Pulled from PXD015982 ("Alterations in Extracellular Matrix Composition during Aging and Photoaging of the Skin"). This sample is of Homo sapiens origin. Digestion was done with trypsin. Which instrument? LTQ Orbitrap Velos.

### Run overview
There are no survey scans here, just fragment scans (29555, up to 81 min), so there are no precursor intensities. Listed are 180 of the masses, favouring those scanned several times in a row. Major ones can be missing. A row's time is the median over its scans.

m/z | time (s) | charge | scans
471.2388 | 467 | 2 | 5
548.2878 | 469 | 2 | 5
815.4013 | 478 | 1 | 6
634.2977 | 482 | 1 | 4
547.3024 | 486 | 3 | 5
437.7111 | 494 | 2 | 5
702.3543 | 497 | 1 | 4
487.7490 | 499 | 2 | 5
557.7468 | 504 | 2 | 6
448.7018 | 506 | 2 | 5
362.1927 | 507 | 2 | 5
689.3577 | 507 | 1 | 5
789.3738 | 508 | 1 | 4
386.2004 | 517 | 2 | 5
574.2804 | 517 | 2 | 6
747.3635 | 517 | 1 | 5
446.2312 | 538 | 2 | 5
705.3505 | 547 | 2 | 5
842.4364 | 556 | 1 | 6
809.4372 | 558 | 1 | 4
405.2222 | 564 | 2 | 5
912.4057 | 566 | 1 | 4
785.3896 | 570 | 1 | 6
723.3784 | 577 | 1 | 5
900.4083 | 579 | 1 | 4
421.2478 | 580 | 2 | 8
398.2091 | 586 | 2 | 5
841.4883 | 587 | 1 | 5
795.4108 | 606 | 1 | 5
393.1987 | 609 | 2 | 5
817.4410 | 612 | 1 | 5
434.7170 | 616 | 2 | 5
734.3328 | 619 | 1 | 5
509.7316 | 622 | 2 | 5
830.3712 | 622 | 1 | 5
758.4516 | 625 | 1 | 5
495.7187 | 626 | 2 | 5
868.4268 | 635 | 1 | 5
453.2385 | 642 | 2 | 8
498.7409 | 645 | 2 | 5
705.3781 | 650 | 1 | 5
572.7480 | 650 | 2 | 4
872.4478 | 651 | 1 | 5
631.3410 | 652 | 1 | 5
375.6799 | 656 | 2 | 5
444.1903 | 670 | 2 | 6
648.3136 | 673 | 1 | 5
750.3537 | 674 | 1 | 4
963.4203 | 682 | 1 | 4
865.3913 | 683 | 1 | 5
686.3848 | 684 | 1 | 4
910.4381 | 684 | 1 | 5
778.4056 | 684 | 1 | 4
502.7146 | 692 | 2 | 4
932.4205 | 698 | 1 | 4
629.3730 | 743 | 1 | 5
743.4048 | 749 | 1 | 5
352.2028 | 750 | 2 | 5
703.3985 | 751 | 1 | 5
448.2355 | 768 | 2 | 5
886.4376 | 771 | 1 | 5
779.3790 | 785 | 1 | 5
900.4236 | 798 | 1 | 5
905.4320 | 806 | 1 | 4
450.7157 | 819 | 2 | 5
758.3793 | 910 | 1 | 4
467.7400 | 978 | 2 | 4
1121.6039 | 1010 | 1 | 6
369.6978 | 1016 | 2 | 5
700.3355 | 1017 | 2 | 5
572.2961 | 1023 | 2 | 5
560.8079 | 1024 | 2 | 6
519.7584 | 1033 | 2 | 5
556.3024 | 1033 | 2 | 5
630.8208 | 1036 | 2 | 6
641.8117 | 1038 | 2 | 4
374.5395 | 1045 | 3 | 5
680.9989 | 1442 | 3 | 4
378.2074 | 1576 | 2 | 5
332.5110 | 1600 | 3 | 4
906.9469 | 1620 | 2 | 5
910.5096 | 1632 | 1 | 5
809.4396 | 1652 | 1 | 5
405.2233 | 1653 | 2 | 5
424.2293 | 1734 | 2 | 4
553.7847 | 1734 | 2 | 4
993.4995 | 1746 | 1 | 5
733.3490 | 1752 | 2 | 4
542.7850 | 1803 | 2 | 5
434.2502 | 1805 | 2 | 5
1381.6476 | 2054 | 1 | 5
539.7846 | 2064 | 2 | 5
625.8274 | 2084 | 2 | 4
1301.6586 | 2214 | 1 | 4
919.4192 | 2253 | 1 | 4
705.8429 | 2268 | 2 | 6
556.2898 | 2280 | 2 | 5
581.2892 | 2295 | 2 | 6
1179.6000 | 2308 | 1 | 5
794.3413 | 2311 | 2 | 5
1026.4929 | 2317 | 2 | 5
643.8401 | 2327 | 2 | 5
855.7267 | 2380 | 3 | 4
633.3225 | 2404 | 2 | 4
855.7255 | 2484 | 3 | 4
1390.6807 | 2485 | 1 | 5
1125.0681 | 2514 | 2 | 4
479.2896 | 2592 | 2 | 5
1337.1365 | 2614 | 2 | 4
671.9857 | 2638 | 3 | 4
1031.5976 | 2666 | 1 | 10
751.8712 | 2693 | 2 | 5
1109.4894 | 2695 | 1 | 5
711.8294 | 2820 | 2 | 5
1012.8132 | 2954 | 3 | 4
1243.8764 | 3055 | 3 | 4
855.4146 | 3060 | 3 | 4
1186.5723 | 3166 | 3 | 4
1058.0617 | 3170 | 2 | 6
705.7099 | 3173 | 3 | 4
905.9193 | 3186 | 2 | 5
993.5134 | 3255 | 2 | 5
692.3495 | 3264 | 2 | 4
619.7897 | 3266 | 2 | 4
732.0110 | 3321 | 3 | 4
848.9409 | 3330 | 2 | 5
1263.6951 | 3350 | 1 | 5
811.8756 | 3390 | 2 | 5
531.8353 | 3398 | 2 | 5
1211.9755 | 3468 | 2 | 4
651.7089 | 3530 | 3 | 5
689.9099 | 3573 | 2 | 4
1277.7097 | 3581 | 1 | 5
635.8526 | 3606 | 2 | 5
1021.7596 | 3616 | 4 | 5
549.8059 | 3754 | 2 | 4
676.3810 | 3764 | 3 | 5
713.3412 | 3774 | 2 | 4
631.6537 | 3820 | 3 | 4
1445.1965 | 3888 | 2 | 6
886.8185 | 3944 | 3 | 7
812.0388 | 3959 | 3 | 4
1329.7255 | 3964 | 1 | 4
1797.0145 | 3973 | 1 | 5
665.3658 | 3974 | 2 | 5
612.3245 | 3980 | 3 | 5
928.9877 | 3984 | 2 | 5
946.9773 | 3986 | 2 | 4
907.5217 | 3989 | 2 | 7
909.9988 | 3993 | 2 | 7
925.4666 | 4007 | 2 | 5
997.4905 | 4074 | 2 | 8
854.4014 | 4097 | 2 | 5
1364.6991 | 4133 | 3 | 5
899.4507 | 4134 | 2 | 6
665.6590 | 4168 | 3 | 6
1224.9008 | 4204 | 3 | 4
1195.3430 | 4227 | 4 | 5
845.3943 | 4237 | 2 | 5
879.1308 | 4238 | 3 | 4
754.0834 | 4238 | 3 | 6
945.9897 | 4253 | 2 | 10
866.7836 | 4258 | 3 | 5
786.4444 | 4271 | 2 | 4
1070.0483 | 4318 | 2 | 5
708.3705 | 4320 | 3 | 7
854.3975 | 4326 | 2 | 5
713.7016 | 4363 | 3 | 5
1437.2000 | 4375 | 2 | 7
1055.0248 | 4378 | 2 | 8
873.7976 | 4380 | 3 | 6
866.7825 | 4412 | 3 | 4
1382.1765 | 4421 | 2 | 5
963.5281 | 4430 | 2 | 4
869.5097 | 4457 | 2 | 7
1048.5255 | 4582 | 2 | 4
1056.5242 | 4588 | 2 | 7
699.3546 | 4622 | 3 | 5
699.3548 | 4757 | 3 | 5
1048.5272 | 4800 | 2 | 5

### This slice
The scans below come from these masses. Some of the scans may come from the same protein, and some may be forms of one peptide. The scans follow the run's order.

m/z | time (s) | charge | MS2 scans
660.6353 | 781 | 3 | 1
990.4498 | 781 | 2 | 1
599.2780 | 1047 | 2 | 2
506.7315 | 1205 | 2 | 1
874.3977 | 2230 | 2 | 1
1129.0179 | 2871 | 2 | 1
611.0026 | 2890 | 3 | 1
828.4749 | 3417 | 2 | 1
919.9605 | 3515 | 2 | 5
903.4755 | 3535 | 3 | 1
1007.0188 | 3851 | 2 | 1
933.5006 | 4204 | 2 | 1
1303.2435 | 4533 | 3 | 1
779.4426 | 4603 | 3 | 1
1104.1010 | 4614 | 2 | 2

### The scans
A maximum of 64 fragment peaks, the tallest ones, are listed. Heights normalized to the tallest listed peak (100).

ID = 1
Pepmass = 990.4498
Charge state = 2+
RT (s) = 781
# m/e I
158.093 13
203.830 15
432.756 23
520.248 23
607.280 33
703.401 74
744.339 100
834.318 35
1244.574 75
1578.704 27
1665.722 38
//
Marked peaks:
mz,ion
520.248,y6
607.280,y7
744.339,y8
1244.574,y14
1578.704,y18
1665.722,y19
158.093,y1-17
Leading candidate: GGSISGGGYGSGGGK[Carbamidomethyl]HSSGGGSR
Confidence: very weak, 35%
Runners-up: none of these - moderate, 65%
Protein: Keratin, type II cytoskeletal 2 epidermal (KRT2, P35908) (or a close relative), if the peptide is right

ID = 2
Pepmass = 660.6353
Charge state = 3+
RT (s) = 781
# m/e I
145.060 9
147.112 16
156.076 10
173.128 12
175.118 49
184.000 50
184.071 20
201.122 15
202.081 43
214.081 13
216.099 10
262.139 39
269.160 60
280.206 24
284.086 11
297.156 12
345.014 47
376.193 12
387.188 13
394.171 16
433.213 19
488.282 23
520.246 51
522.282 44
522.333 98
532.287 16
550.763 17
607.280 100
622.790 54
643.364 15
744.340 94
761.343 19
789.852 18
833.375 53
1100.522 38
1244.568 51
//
Marked peaks:
mz,ion
175.118,y1
376.193,y4
433.213,y5
520.246,y6
607.280,y7
744.340,y8
1100.522,y12
550.763,y12^2
1244.568,y14
622.790,y14^2
761.343,y17^2
789.852,y18^2
833.375,y19^2
202.081,b3
184.071,b3-18
297.156,b4-18
145.060,int. GS
173.128,int. SI-28
201.122,int. SI
Leading candidate: GGSISGGGYGSGGGK[Carbamidomethyl]HSSGGGSR
Confidence: moderate, 70%
Runners-up: none of these - very weak, 30%
Protein: Keratin, type II cytoskeletal 2 epidermal (KRT2, P35908) (or a close relative), if the peptide is right

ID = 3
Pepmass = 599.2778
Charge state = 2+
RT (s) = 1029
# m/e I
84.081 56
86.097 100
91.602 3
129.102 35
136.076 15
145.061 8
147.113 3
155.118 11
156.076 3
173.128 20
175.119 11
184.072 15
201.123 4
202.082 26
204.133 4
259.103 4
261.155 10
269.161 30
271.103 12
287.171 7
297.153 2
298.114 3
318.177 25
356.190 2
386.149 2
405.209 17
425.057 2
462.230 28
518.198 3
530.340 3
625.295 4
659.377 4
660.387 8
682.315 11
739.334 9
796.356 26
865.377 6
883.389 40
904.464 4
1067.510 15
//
Marked peaks:
mz,ion
147.113,y1
204.133,y2
261.155,y3
318.177,y4
405.209,y5
462.230,y6
625.295,y7
682.315,y8
739.334,y9
796.356,y10
883.389,y11
202.082,b3
129.102,y1-18
865.377,y11-18
184.072,b3-18
297.153,b4-18
145.061,int. GS
173.128,int. SI-28
201.123,int. SI
259.103,int. SGGG
84.081,immonium K-17
86.097,immonium L/I
136.076,immonium Y
Leading candidate: GGSISGGGYGSGGGK
Confidence: very strong, 99%
Runners-up: -
Protein: Keratin, type II cytoskeletal 2 epidermal (KRT2, P35908) (or a close relative)

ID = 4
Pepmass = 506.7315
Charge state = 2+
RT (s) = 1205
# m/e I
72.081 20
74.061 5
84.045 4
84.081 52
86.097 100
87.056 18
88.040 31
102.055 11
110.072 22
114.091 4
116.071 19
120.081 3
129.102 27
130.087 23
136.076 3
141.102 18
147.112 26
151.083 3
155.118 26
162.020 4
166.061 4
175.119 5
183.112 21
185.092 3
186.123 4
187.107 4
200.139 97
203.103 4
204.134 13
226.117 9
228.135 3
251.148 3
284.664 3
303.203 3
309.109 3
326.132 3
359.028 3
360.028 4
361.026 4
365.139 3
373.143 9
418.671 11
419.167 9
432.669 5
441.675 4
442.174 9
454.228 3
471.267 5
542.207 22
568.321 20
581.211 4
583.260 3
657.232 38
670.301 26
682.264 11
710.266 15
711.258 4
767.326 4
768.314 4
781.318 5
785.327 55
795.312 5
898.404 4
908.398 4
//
Marked peaks:
mz,ion
147.112,y1
204.134,y2
303.203,y3
454.228,y4
670.301,y6
785.327,y7
898.404,y8
228.135,b2
710.266,b6
129.102,y1-18
130.087,y1-17
186.123,y2-18
187.107,y2-17
767.326,y7-18
326.132,b3-17
542.207,b5-17
87.056,a1
200.139,a2
682.264,a6
72.081,immonium V
84.045,immonium E-18
84.081,immonium K-17
86.097,immonium L/I
88.040,immonium D
102.055,immonium E
Leading candidate: NIDSEEVGK plus a sodium ion in place of a proton (+21.982 Da), site not determined
Confidence: strong, 90%
Runners-up: -
Protein: Collagen alpha-3(VI) chain (COL6A3, P12111)

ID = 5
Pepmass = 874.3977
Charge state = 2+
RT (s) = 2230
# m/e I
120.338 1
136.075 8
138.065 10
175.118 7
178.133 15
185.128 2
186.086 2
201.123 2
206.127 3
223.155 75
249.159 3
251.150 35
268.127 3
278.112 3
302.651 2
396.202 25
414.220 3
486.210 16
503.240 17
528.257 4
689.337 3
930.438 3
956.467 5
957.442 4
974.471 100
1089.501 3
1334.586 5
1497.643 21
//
Marked peaks:
mz,ion
175.118,y1
503.240,y4
689.337,y6
974.471,y9
1089.501,y10
1334.586,y12
1497.643,y13
251.150,b2
528.257,b4
486.210,y4-17
956.467,y9-18
957.442,y9-17
396.202,b3-18
223.155,a2
278.112,int. YN
136.075,immonium Y
Leading candidate: HIYNMDPSTSVPC[Carbamidomethyl]AR
Confidence: very strong, 99%
Runners-up: -
Protein: Laminin subunit alpha-4 (LAMA4, Q16363)

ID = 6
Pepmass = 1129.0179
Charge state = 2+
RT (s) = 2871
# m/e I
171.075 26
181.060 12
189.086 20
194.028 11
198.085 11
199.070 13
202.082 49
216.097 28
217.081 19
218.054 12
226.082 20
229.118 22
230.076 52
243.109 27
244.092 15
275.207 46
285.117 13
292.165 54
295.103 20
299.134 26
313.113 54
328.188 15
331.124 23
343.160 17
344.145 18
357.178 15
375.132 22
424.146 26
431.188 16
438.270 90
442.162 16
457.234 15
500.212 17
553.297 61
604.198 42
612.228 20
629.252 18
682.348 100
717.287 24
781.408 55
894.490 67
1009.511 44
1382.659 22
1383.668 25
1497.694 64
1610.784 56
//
Marked peaks:
mz,ion
275.207,y2
438.270,y3
553.297,y4
781.408,y6
894.490,y7
1009.511,y8
1382.659,y11
1497.694,y12
1610.784,y13
189.086,b2
431.188,b4
171.075,b2-18
299.134,b3-18
500.212,b5-18
629.252,b6-18
198.085,int. SQ-18
199.070,int. SE-18
202.082,int. NS
216.097,int. SQ
217.081,int. SE
229.118,int. LN[Deamidated]
230.076,int. N[Deamidated]N
243.109,int. QN
244.092,int. QD
292.165,int. YK
313.113,int. NSE-18
328.188,int. DLV
331.124,int. NSE
343.160,int. LN[Deamidated]N
344.145,int. VED
357.178,int. QDL
375.132,int. MQD
1383.668,y11+i
Leading candidate: TSQNSELN[Deamidated]NMQDLVEDYKK
Confidence: strong, 95%
Runners-up: -
Protein: Keratin, type II cytoskeletal 2 epidermal (KRT2, P35908) (or a close relative)

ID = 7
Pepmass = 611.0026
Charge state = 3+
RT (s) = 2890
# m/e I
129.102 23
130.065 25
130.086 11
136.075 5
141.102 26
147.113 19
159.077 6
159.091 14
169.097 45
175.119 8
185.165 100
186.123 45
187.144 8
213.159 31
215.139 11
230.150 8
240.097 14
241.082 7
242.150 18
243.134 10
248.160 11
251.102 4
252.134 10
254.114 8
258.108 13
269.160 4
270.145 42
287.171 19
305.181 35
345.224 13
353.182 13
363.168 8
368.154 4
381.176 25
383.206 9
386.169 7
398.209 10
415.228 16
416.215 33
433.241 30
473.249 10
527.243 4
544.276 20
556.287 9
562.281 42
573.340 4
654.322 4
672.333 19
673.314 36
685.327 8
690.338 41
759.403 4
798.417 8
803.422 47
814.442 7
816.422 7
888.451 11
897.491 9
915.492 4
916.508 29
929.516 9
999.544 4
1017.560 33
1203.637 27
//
Marked peaks:
mz,ion
147.113,y1
248.160,y2
305.181,y3
433.241,y4
562.281,y5
690.338,y6
803.422,y7
916.508,y8
1017.560,y9
1203.637,y10
213.159,b2
814.442,b6
915.492,b7
129.102,y1-18
130.086,y1-17
230.150,y2-18
287.171,y3-18
415.228,y4-18
416.215,y4-17
544.276,y5-18
672.333,y6-18
673.314,y6-17
999.544,y9-18
897.491,b7-18
185.165,a2
159.077,int. GT
187.144,int. TL-28
215.139,int. TL
240.097,int. QE-18
242.150,int. LQ
243.134,int. LE
258.108,int. QE
368.154,int. QEQ-18
386.169,int. QEQ
473.249,int. TK[Carbamidomethyl]W
159.091,immonium W
Leading candidate: VLETK[Carbamidomethyl]WTLLQEQGTK
Confidence: moderate, 70%
Runners-up: none of these - very weak, 30%
Protein: Keratin, type II cytoskeletal 6A (KRT6A, P02538) (or a close relative), if the peptide is right

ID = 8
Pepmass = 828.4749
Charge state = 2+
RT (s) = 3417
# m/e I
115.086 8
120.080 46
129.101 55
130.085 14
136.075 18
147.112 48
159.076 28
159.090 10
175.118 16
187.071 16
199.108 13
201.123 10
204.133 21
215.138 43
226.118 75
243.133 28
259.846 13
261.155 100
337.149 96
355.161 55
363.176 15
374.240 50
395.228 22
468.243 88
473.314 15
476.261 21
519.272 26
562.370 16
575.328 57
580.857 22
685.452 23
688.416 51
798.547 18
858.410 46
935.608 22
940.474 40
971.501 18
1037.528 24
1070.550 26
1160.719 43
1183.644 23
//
Marked peaks:
mz,ion
147.112,y1
204.133,y2
261.155,y3
374.240,y4
473.314,y5
685.452,y7
798.547,y8
935.608,y9
1160.719,y11
580.857,y11^2
243.133,b2
858.410,b8
971.501,b9
1070.550,b10
1183.644,b11
129.101,y1-18
130.085,y1-17
215.138,a2
226.118,int. PQ
363.176,int. PQH
476.261,int. PQHL
575.328,int. PQHLV
688.416,int. PQHLVL
Leading candidate: IED[Dehydrated]GVPQHLVLVLGGK
Confidence: strong, 85%
Runners-up: none of these - very weak, 15%
Protein: Collagen alpha-3(VI) chain (COL6A3, P12111)

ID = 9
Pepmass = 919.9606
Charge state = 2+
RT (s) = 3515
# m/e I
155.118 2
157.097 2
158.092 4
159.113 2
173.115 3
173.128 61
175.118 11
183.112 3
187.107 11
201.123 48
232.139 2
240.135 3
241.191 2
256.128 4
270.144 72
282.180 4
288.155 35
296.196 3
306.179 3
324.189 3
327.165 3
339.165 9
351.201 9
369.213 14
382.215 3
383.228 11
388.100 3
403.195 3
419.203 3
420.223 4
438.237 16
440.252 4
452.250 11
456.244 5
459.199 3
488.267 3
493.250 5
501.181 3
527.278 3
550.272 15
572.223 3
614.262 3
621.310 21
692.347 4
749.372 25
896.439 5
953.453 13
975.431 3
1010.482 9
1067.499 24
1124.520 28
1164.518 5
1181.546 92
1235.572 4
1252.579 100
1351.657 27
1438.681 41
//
Marked peaks:
mz,ion
175.118,y1
232.139,y2
493.250,y5
550.272,y6
621.310,y7
692.347,y8
749.372,y9
896.439,y10
953.453,y11
1010.482,y12
1067.499,y13
1124.520,y14
1181.546,y15
1252.579,y16
1351.657,y17
1438.681,y18
201.123,b2
288.155,b3
488.267,b5
158.092,y1-17
419.203,y4-17
1164.518,y15-17
183.112,b2-18
270.144,b3-18
383.228,b4-18
173.128,a2
159.113,int. SV-28
187.107,int. SV
Leading candidate: SISISVAGGGGGFGAAGGFGGR
Confidence: very strong, 99%
Runners-up: -
Protein: Keratin, type II cytoskeletal 2 epidermal (KRT2, P35908) (or a close relative)

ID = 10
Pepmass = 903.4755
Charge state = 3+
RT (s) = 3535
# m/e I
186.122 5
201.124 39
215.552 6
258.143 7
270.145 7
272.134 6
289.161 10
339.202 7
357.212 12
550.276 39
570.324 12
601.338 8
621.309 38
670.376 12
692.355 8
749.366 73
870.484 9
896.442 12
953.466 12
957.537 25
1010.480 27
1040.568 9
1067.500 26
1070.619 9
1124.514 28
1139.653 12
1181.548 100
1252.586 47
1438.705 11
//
Relative to scan 9, the neutral mass is about 869.50 Da heavier. The peaks in common include scan 9's y10, y11, y12, y13, y14, y15, y16 and y18.
Marked peaks:
mz,ion
289.161,y3
550.276,y6
621.309,y7
692.355,y8
749.366,y9
896.442,y10
953.466,y11
1010.480,y12
1067.500,y13
1124.514,y14
1181.548,y15
1252.586,y16
1438.705,y18
201.124,b2
357.212,b4
957.537,b10
1070.619,b11
272.134,y3-17
339.202,b4-18
1139.653,b12-18
570.324,b12-18^2
670.376,b14-18^2
258.143,int. SVA
Leading candidate: SLVGLGGTK[Carbamidomethyl]SISISVAGGGGGFGAAGGFGGR
Confidence: moderate, 65%
Runners-up: none of these - very weak, 35%
Protein: Keratin, type II cytoskeletal 2 epidermal (KRT2, P35908) (or a close relative), if the peptide is right

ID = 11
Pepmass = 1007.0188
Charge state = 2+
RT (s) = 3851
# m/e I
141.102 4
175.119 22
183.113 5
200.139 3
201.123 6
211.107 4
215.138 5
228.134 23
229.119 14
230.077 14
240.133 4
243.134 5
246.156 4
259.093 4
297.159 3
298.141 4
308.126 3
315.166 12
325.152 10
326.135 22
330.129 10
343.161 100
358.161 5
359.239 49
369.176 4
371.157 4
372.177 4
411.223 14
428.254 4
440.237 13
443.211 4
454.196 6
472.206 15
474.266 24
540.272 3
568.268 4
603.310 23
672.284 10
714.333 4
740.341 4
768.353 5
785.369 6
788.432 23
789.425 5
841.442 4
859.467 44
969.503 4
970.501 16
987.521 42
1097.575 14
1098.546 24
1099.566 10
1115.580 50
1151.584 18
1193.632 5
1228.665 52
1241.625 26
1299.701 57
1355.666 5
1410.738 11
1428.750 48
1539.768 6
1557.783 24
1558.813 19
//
Marked peaks:
mz,ion
175.119,y1
246.156,y2
359.239,y3
474.266,y4
603.310,y5
788.432,y6
859.467,y7
987.521,y8
1115.580,y9
1228.665,y10
1299.701,y11
1428.750,y12
1557.783,y13
228.134,b2
343.161,b3
714.333,b6
785.369,b7
1410.738,b12
1539.768,b13
841.442,y7-18
969.503,y8-18
970.501,y8-17
1097.575,y9-18
1098.546,y9-17
211.107,b2-17
325.152,b3-18
326.135,b3-17
568.268,b5-17
200.139,a2
315.166,a3
201.123,int. DL-28
215.138,int. LE-28
229.119,int. DL
230.077,int. ND
243.134,int. LE
259.093,int. EE
330.129,int. EEA
358.161,int. DLE
372.177,int. LEE
443.211,int. LEEA
472.206,int. NDLE
Leading candidate: LNDLEEALQQAK[Carbamidomethyl]EDLAR
Confidence: strong, 90%
Runners-up: -
Protein: Keratin, type II cytoskeletal 2 epidermal (KRT2, P35908) (or a close relative)

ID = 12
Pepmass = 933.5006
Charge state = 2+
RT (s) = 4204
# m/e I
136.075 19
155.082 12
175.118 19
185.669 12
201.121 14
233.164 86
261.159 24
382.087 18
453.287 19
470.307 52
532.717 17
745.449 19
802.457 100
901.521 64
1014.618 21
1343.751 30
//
Marked peaks:
mz,ion
175.118,y1
470.307,y4
745.449,y6
802.457,y7
901.521,y8
1014.618,y9
1343.751,y13
261.159,b2
453.287,y4-17
233.164,a2
Leading candidate: FLFDGSANLVGQFPVVR
Confidence: very strong, 99%
Runners-up: -
Protein: Collagen alpha-3(VI) chain (COL6A3, P12111)

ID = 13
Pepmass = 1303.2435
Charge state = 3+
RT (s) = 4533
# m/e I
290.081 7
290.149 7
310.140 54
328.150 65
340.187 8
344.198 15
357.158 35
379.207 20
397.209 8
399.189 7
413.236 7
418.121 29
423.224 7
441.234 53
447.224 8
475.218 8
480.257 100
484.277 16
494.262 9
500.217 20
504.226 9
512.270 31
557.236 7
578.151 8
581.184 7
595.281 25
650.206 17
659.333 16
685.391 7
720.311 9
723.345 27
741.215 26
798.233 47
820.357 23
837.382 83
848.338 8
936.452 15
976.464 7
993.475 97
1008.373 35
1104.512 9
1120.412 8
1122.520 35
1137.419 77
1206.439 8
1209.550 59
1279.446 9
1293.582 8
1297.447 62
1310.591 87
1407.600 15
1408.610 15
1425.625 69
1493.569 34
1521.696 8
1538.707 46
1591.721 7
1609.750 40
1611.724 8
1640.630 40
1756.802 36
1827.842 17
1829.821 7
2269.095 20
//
Marked peaks:
mz,ion
379.207,y3
480.257,y4
595.281,y5
723.345,y6
837.382,y7
936.452,y8
993.475,y9
1122.520,y10
1209.550,y11
1310.591,y12
1425.625,y13
1538.707,y14
1609.750,y15
1756.802,y16
1827.842,y17
418.121,b3
578.151,b4
741.215,b5
798.233,b6
1008.373,b8
1137.419,b9
1297.447,b10
1493.569,b12
1640.630,b13
820.357,y7-17
1104.512,y10-18
1293.582,y12-17
1407.600,y13-18
1408.610,y13-17
1521.696,y14-17
1591.721,y15-18
1279.446,b10-18
290.081,int. EC[Carbamidomethyl]
290.149,int. AFA
310.140,int. PTE-18
328.150,int. PTE
340.187,int. PLE
344.198,int. PVF
357.158,int. C[Carbamidomethyl]PV
397.209,int. GPLE
441.234,int. PTEL
447.224,int. FALD
475.218,int. FPTE
500.217,int. PLEC[Carbamidomethyl]
504.226,int. C[Carbamidomethyl]PVF
512.270,int. PTELA
581.184,int. PC[Carbamidomethyl]C[Carbamidomethyl]Y
Leading candidate: C[Carbamidomethyl]PC[Carbamidomethyl]C[Carbamidomethyl]YGPLEC[Carbamidomethyl]PVFPTELAFALDTSEGVNQDTFGR
Confidence: very strong, 99%
Runners-up: -
Protein: Collagen alpha-3(VI) chain (COL6A3, P12111)

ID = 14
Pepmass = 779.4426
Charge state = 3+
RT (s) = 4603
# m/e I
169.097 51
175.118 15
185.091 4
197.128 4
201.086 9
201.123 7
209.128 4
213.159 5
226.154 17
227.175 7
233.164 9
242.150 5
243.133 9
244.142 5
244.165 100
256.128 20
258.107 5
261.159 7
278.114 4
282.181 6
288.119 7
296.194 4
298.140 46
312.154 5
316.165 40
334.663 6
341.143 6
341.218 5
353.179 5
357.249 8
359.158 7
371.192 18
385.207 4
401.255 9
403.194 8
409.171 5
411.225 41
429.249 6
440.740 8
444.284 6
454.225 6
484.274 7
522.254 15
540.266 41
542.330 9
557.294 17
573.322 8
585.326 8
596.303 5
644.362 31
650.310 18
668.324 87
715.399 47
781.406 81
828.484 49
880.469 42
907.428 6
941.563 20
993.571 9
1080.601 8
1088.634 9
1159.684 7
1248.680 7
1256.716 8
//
Marked peaks:
mz,ion
244.165,y2
357.249,y3
444.284,y4
573.322,y5
644.362,y6
715.399,y7
828.484,y8
941.563,y9
1088.634,y10
1159.684,y11
1256.716,y12
169.097,b2
298.140,b3
411.225,b4
540.266,b5
668.324,b6
781.406,b7
880.469,b8
993.571,b9
1080.601,b10
1248.680,b12
226.154,y2-18
522.254,b5-18
650.310,b6-18
185.091,int. SP
201.086,int. AE
201.123,int. LS
213.159,int. IV
227.175,int. IL
233.164,int. FI-28
242.150,int. QI
243.133,int. EL
256.128,int. SPA
258.107,int. EQ
261.159,int. FI
288.119,int. AES
316.165,int. PAF
341.218,int. QIV
353.179,int. LEQ-18
359.158,int. AAES
371.192,int. LEQ
385.207,int. LAAE
403.194,int. SPAF
429.249,int. PAFI
484.274,int. LEQI
542.330,int. PAFIL
Leading candidate: PAELEQIVLSPAFILAAESLPK
Confidence: very strong, 99%
Runners-up: -
Protein: Collagen alpha-3(VI) chain (COL6A3, P12111)

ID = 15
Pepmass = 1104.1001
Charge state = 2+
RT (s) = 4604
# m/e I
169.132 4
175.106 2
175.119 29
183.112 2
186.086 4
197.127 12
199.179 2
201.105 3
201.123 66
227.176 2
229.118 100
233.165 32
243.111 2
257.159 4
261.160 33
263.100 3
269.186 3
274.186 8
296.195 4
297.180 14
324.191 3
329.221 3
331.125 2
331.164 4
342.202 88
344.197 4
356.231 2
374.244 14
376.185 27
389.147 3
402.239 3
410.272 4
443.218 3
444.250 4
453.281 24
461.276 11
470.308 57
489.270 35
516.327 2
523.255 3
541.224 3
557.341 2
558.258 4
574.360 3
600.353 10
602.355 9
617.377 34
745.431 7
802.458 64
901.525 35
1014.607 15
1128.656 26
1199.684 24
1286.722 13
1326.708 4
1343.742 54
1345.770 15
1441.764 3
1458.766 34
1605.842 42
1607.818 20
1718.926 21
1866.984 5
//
Relative to scan 12, the neutral mass is about 341.20 Da heavier. Shared peaks include that scan's y1, y4, y6, y7, y8, y9 and y13. Moved by the same mass: that scan's b2 to 602.355 (b5 here).
Marked peaks:
mz,ion
175.119,y1
274.186,y2
470.308,y4
617.377,y5
745.431,y6
802.458,y7
901.525,y8
1014.607,y9
1128.656,y10
1199.684,y11
600.353,y11^2
1286.722,y12
1343.742,y13
1458.766,y14
1605.842,y15
1718.926,y16
229.118,b2
342.202,b3
489.270,b4
602.355,b5
257.159,y2-17
356.231,y3-17
453.281,y4-17
1326.708,y13-17
324.191,b3-18
201.123,a2
461.276,a4
574.360,a5
169.132,int. PV-28
186.086,int. AN
197.127,int. PV
199.179,int. IL-28
227.176,int. IL
233.165,int. LF-28
261.160,int. LF
263.100,int. FD
296.195,int. PVV
331.125,int. DGSA
344.197,int. FPV
374.244,int. ILF
376.185,int. LFD
523.255,int. FLFD
Leading candidate: DILFLFDGSANLVGQFPVVR
Confidence: very strong, 99%
Runners-up: -
Protein: Collagen alpha-3(VI) chain (COL6A3, P12111)

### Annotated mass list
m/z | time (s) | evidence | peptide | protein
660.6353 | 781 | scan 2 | GGSISGGGYGSGGGK[Carbamidomethyl]HSSGGGSR (uncertain) | KRT2 (or a close relative), if the peptide is right
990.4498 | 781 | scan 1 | GGSISGGGYGSGGGK[Carbamidomethyl]HSSGGGSR (only a guess) | KRT2 (or a close relative), if the peptide is right
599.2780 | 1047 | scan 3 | GGSISGGGYGSGGGK | KRT2 (or a close relative)
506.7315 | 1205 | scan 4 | NIDSEEVGK + a sodium ion in place of a proton (+21.982 Da) (site open) | COL6A3
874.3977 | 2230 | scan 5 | HIYNMDPSTSVPC[Carbamidomethyl]AR | LAMA4
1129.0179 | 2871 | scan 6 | TSQNSELN[Deamidated]NMQDLVEDYKK | KRT2 (or a close relative)
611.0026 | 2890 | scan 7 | VLETK[Carbamidomethyl]WTLLQEQGTK (uncertain) | KRT6A (or a close relative), if the peptide is right
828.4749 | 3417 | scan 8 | IED[Dehydrated]GVPQHLVLVLGGK | COL6A3
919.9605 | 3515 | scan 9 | SISISVAGGGGGFGAAGGFGGR | KRT2 (or a close relative)
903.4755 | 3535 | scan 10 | SLVGLGGTK[Carbamidomethyl]SISISVAGGGGGFGAAGGFGGR (uncertain) | KRT2 (or a close relative), if the peptide is right
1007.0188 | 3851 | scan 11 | LNDLEEALQQAK[Carbamidomethyl]EDLAR | KRT2 (or a close relative)
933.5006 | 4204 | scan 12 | FLFDGSANLVGQFPVVR | COL6A3
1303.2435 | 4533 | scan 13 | C[Carbamidomethyl]PC[Carbamidomethyl]C[Carbamidomethyl]YGPLEC[Carbamidomethyl]PVFPTELAFALDTSEGVNQDTFGR | COL6A3
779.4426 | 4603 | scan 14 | PAELEQIVLSPAFILAAESLPK | COL6A3
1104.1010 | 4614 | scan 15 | DILFLFDGSANLVGQFPVVR | COL6A3

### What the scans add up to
- Scans 3, 6, 9 and 11: 4 peptides of Keratin, type II cytoskeletal 2 epidermal (KRT2, P35908). These scans cover residues 71-92, 248-266, 442-458 and 581-595 of its 639 residues. Scans 1, 2 and 10 may belong here too.
- Scans 4, 8, 12, 13, 14 and 15: 6 peptides of Collagen alpha-3(VI) chain (COL6A3, P12111). These scans cover residues 837-856, 980-1001, 1536-1551, 1780-1788 and 2387-2420 of its 3177 residues.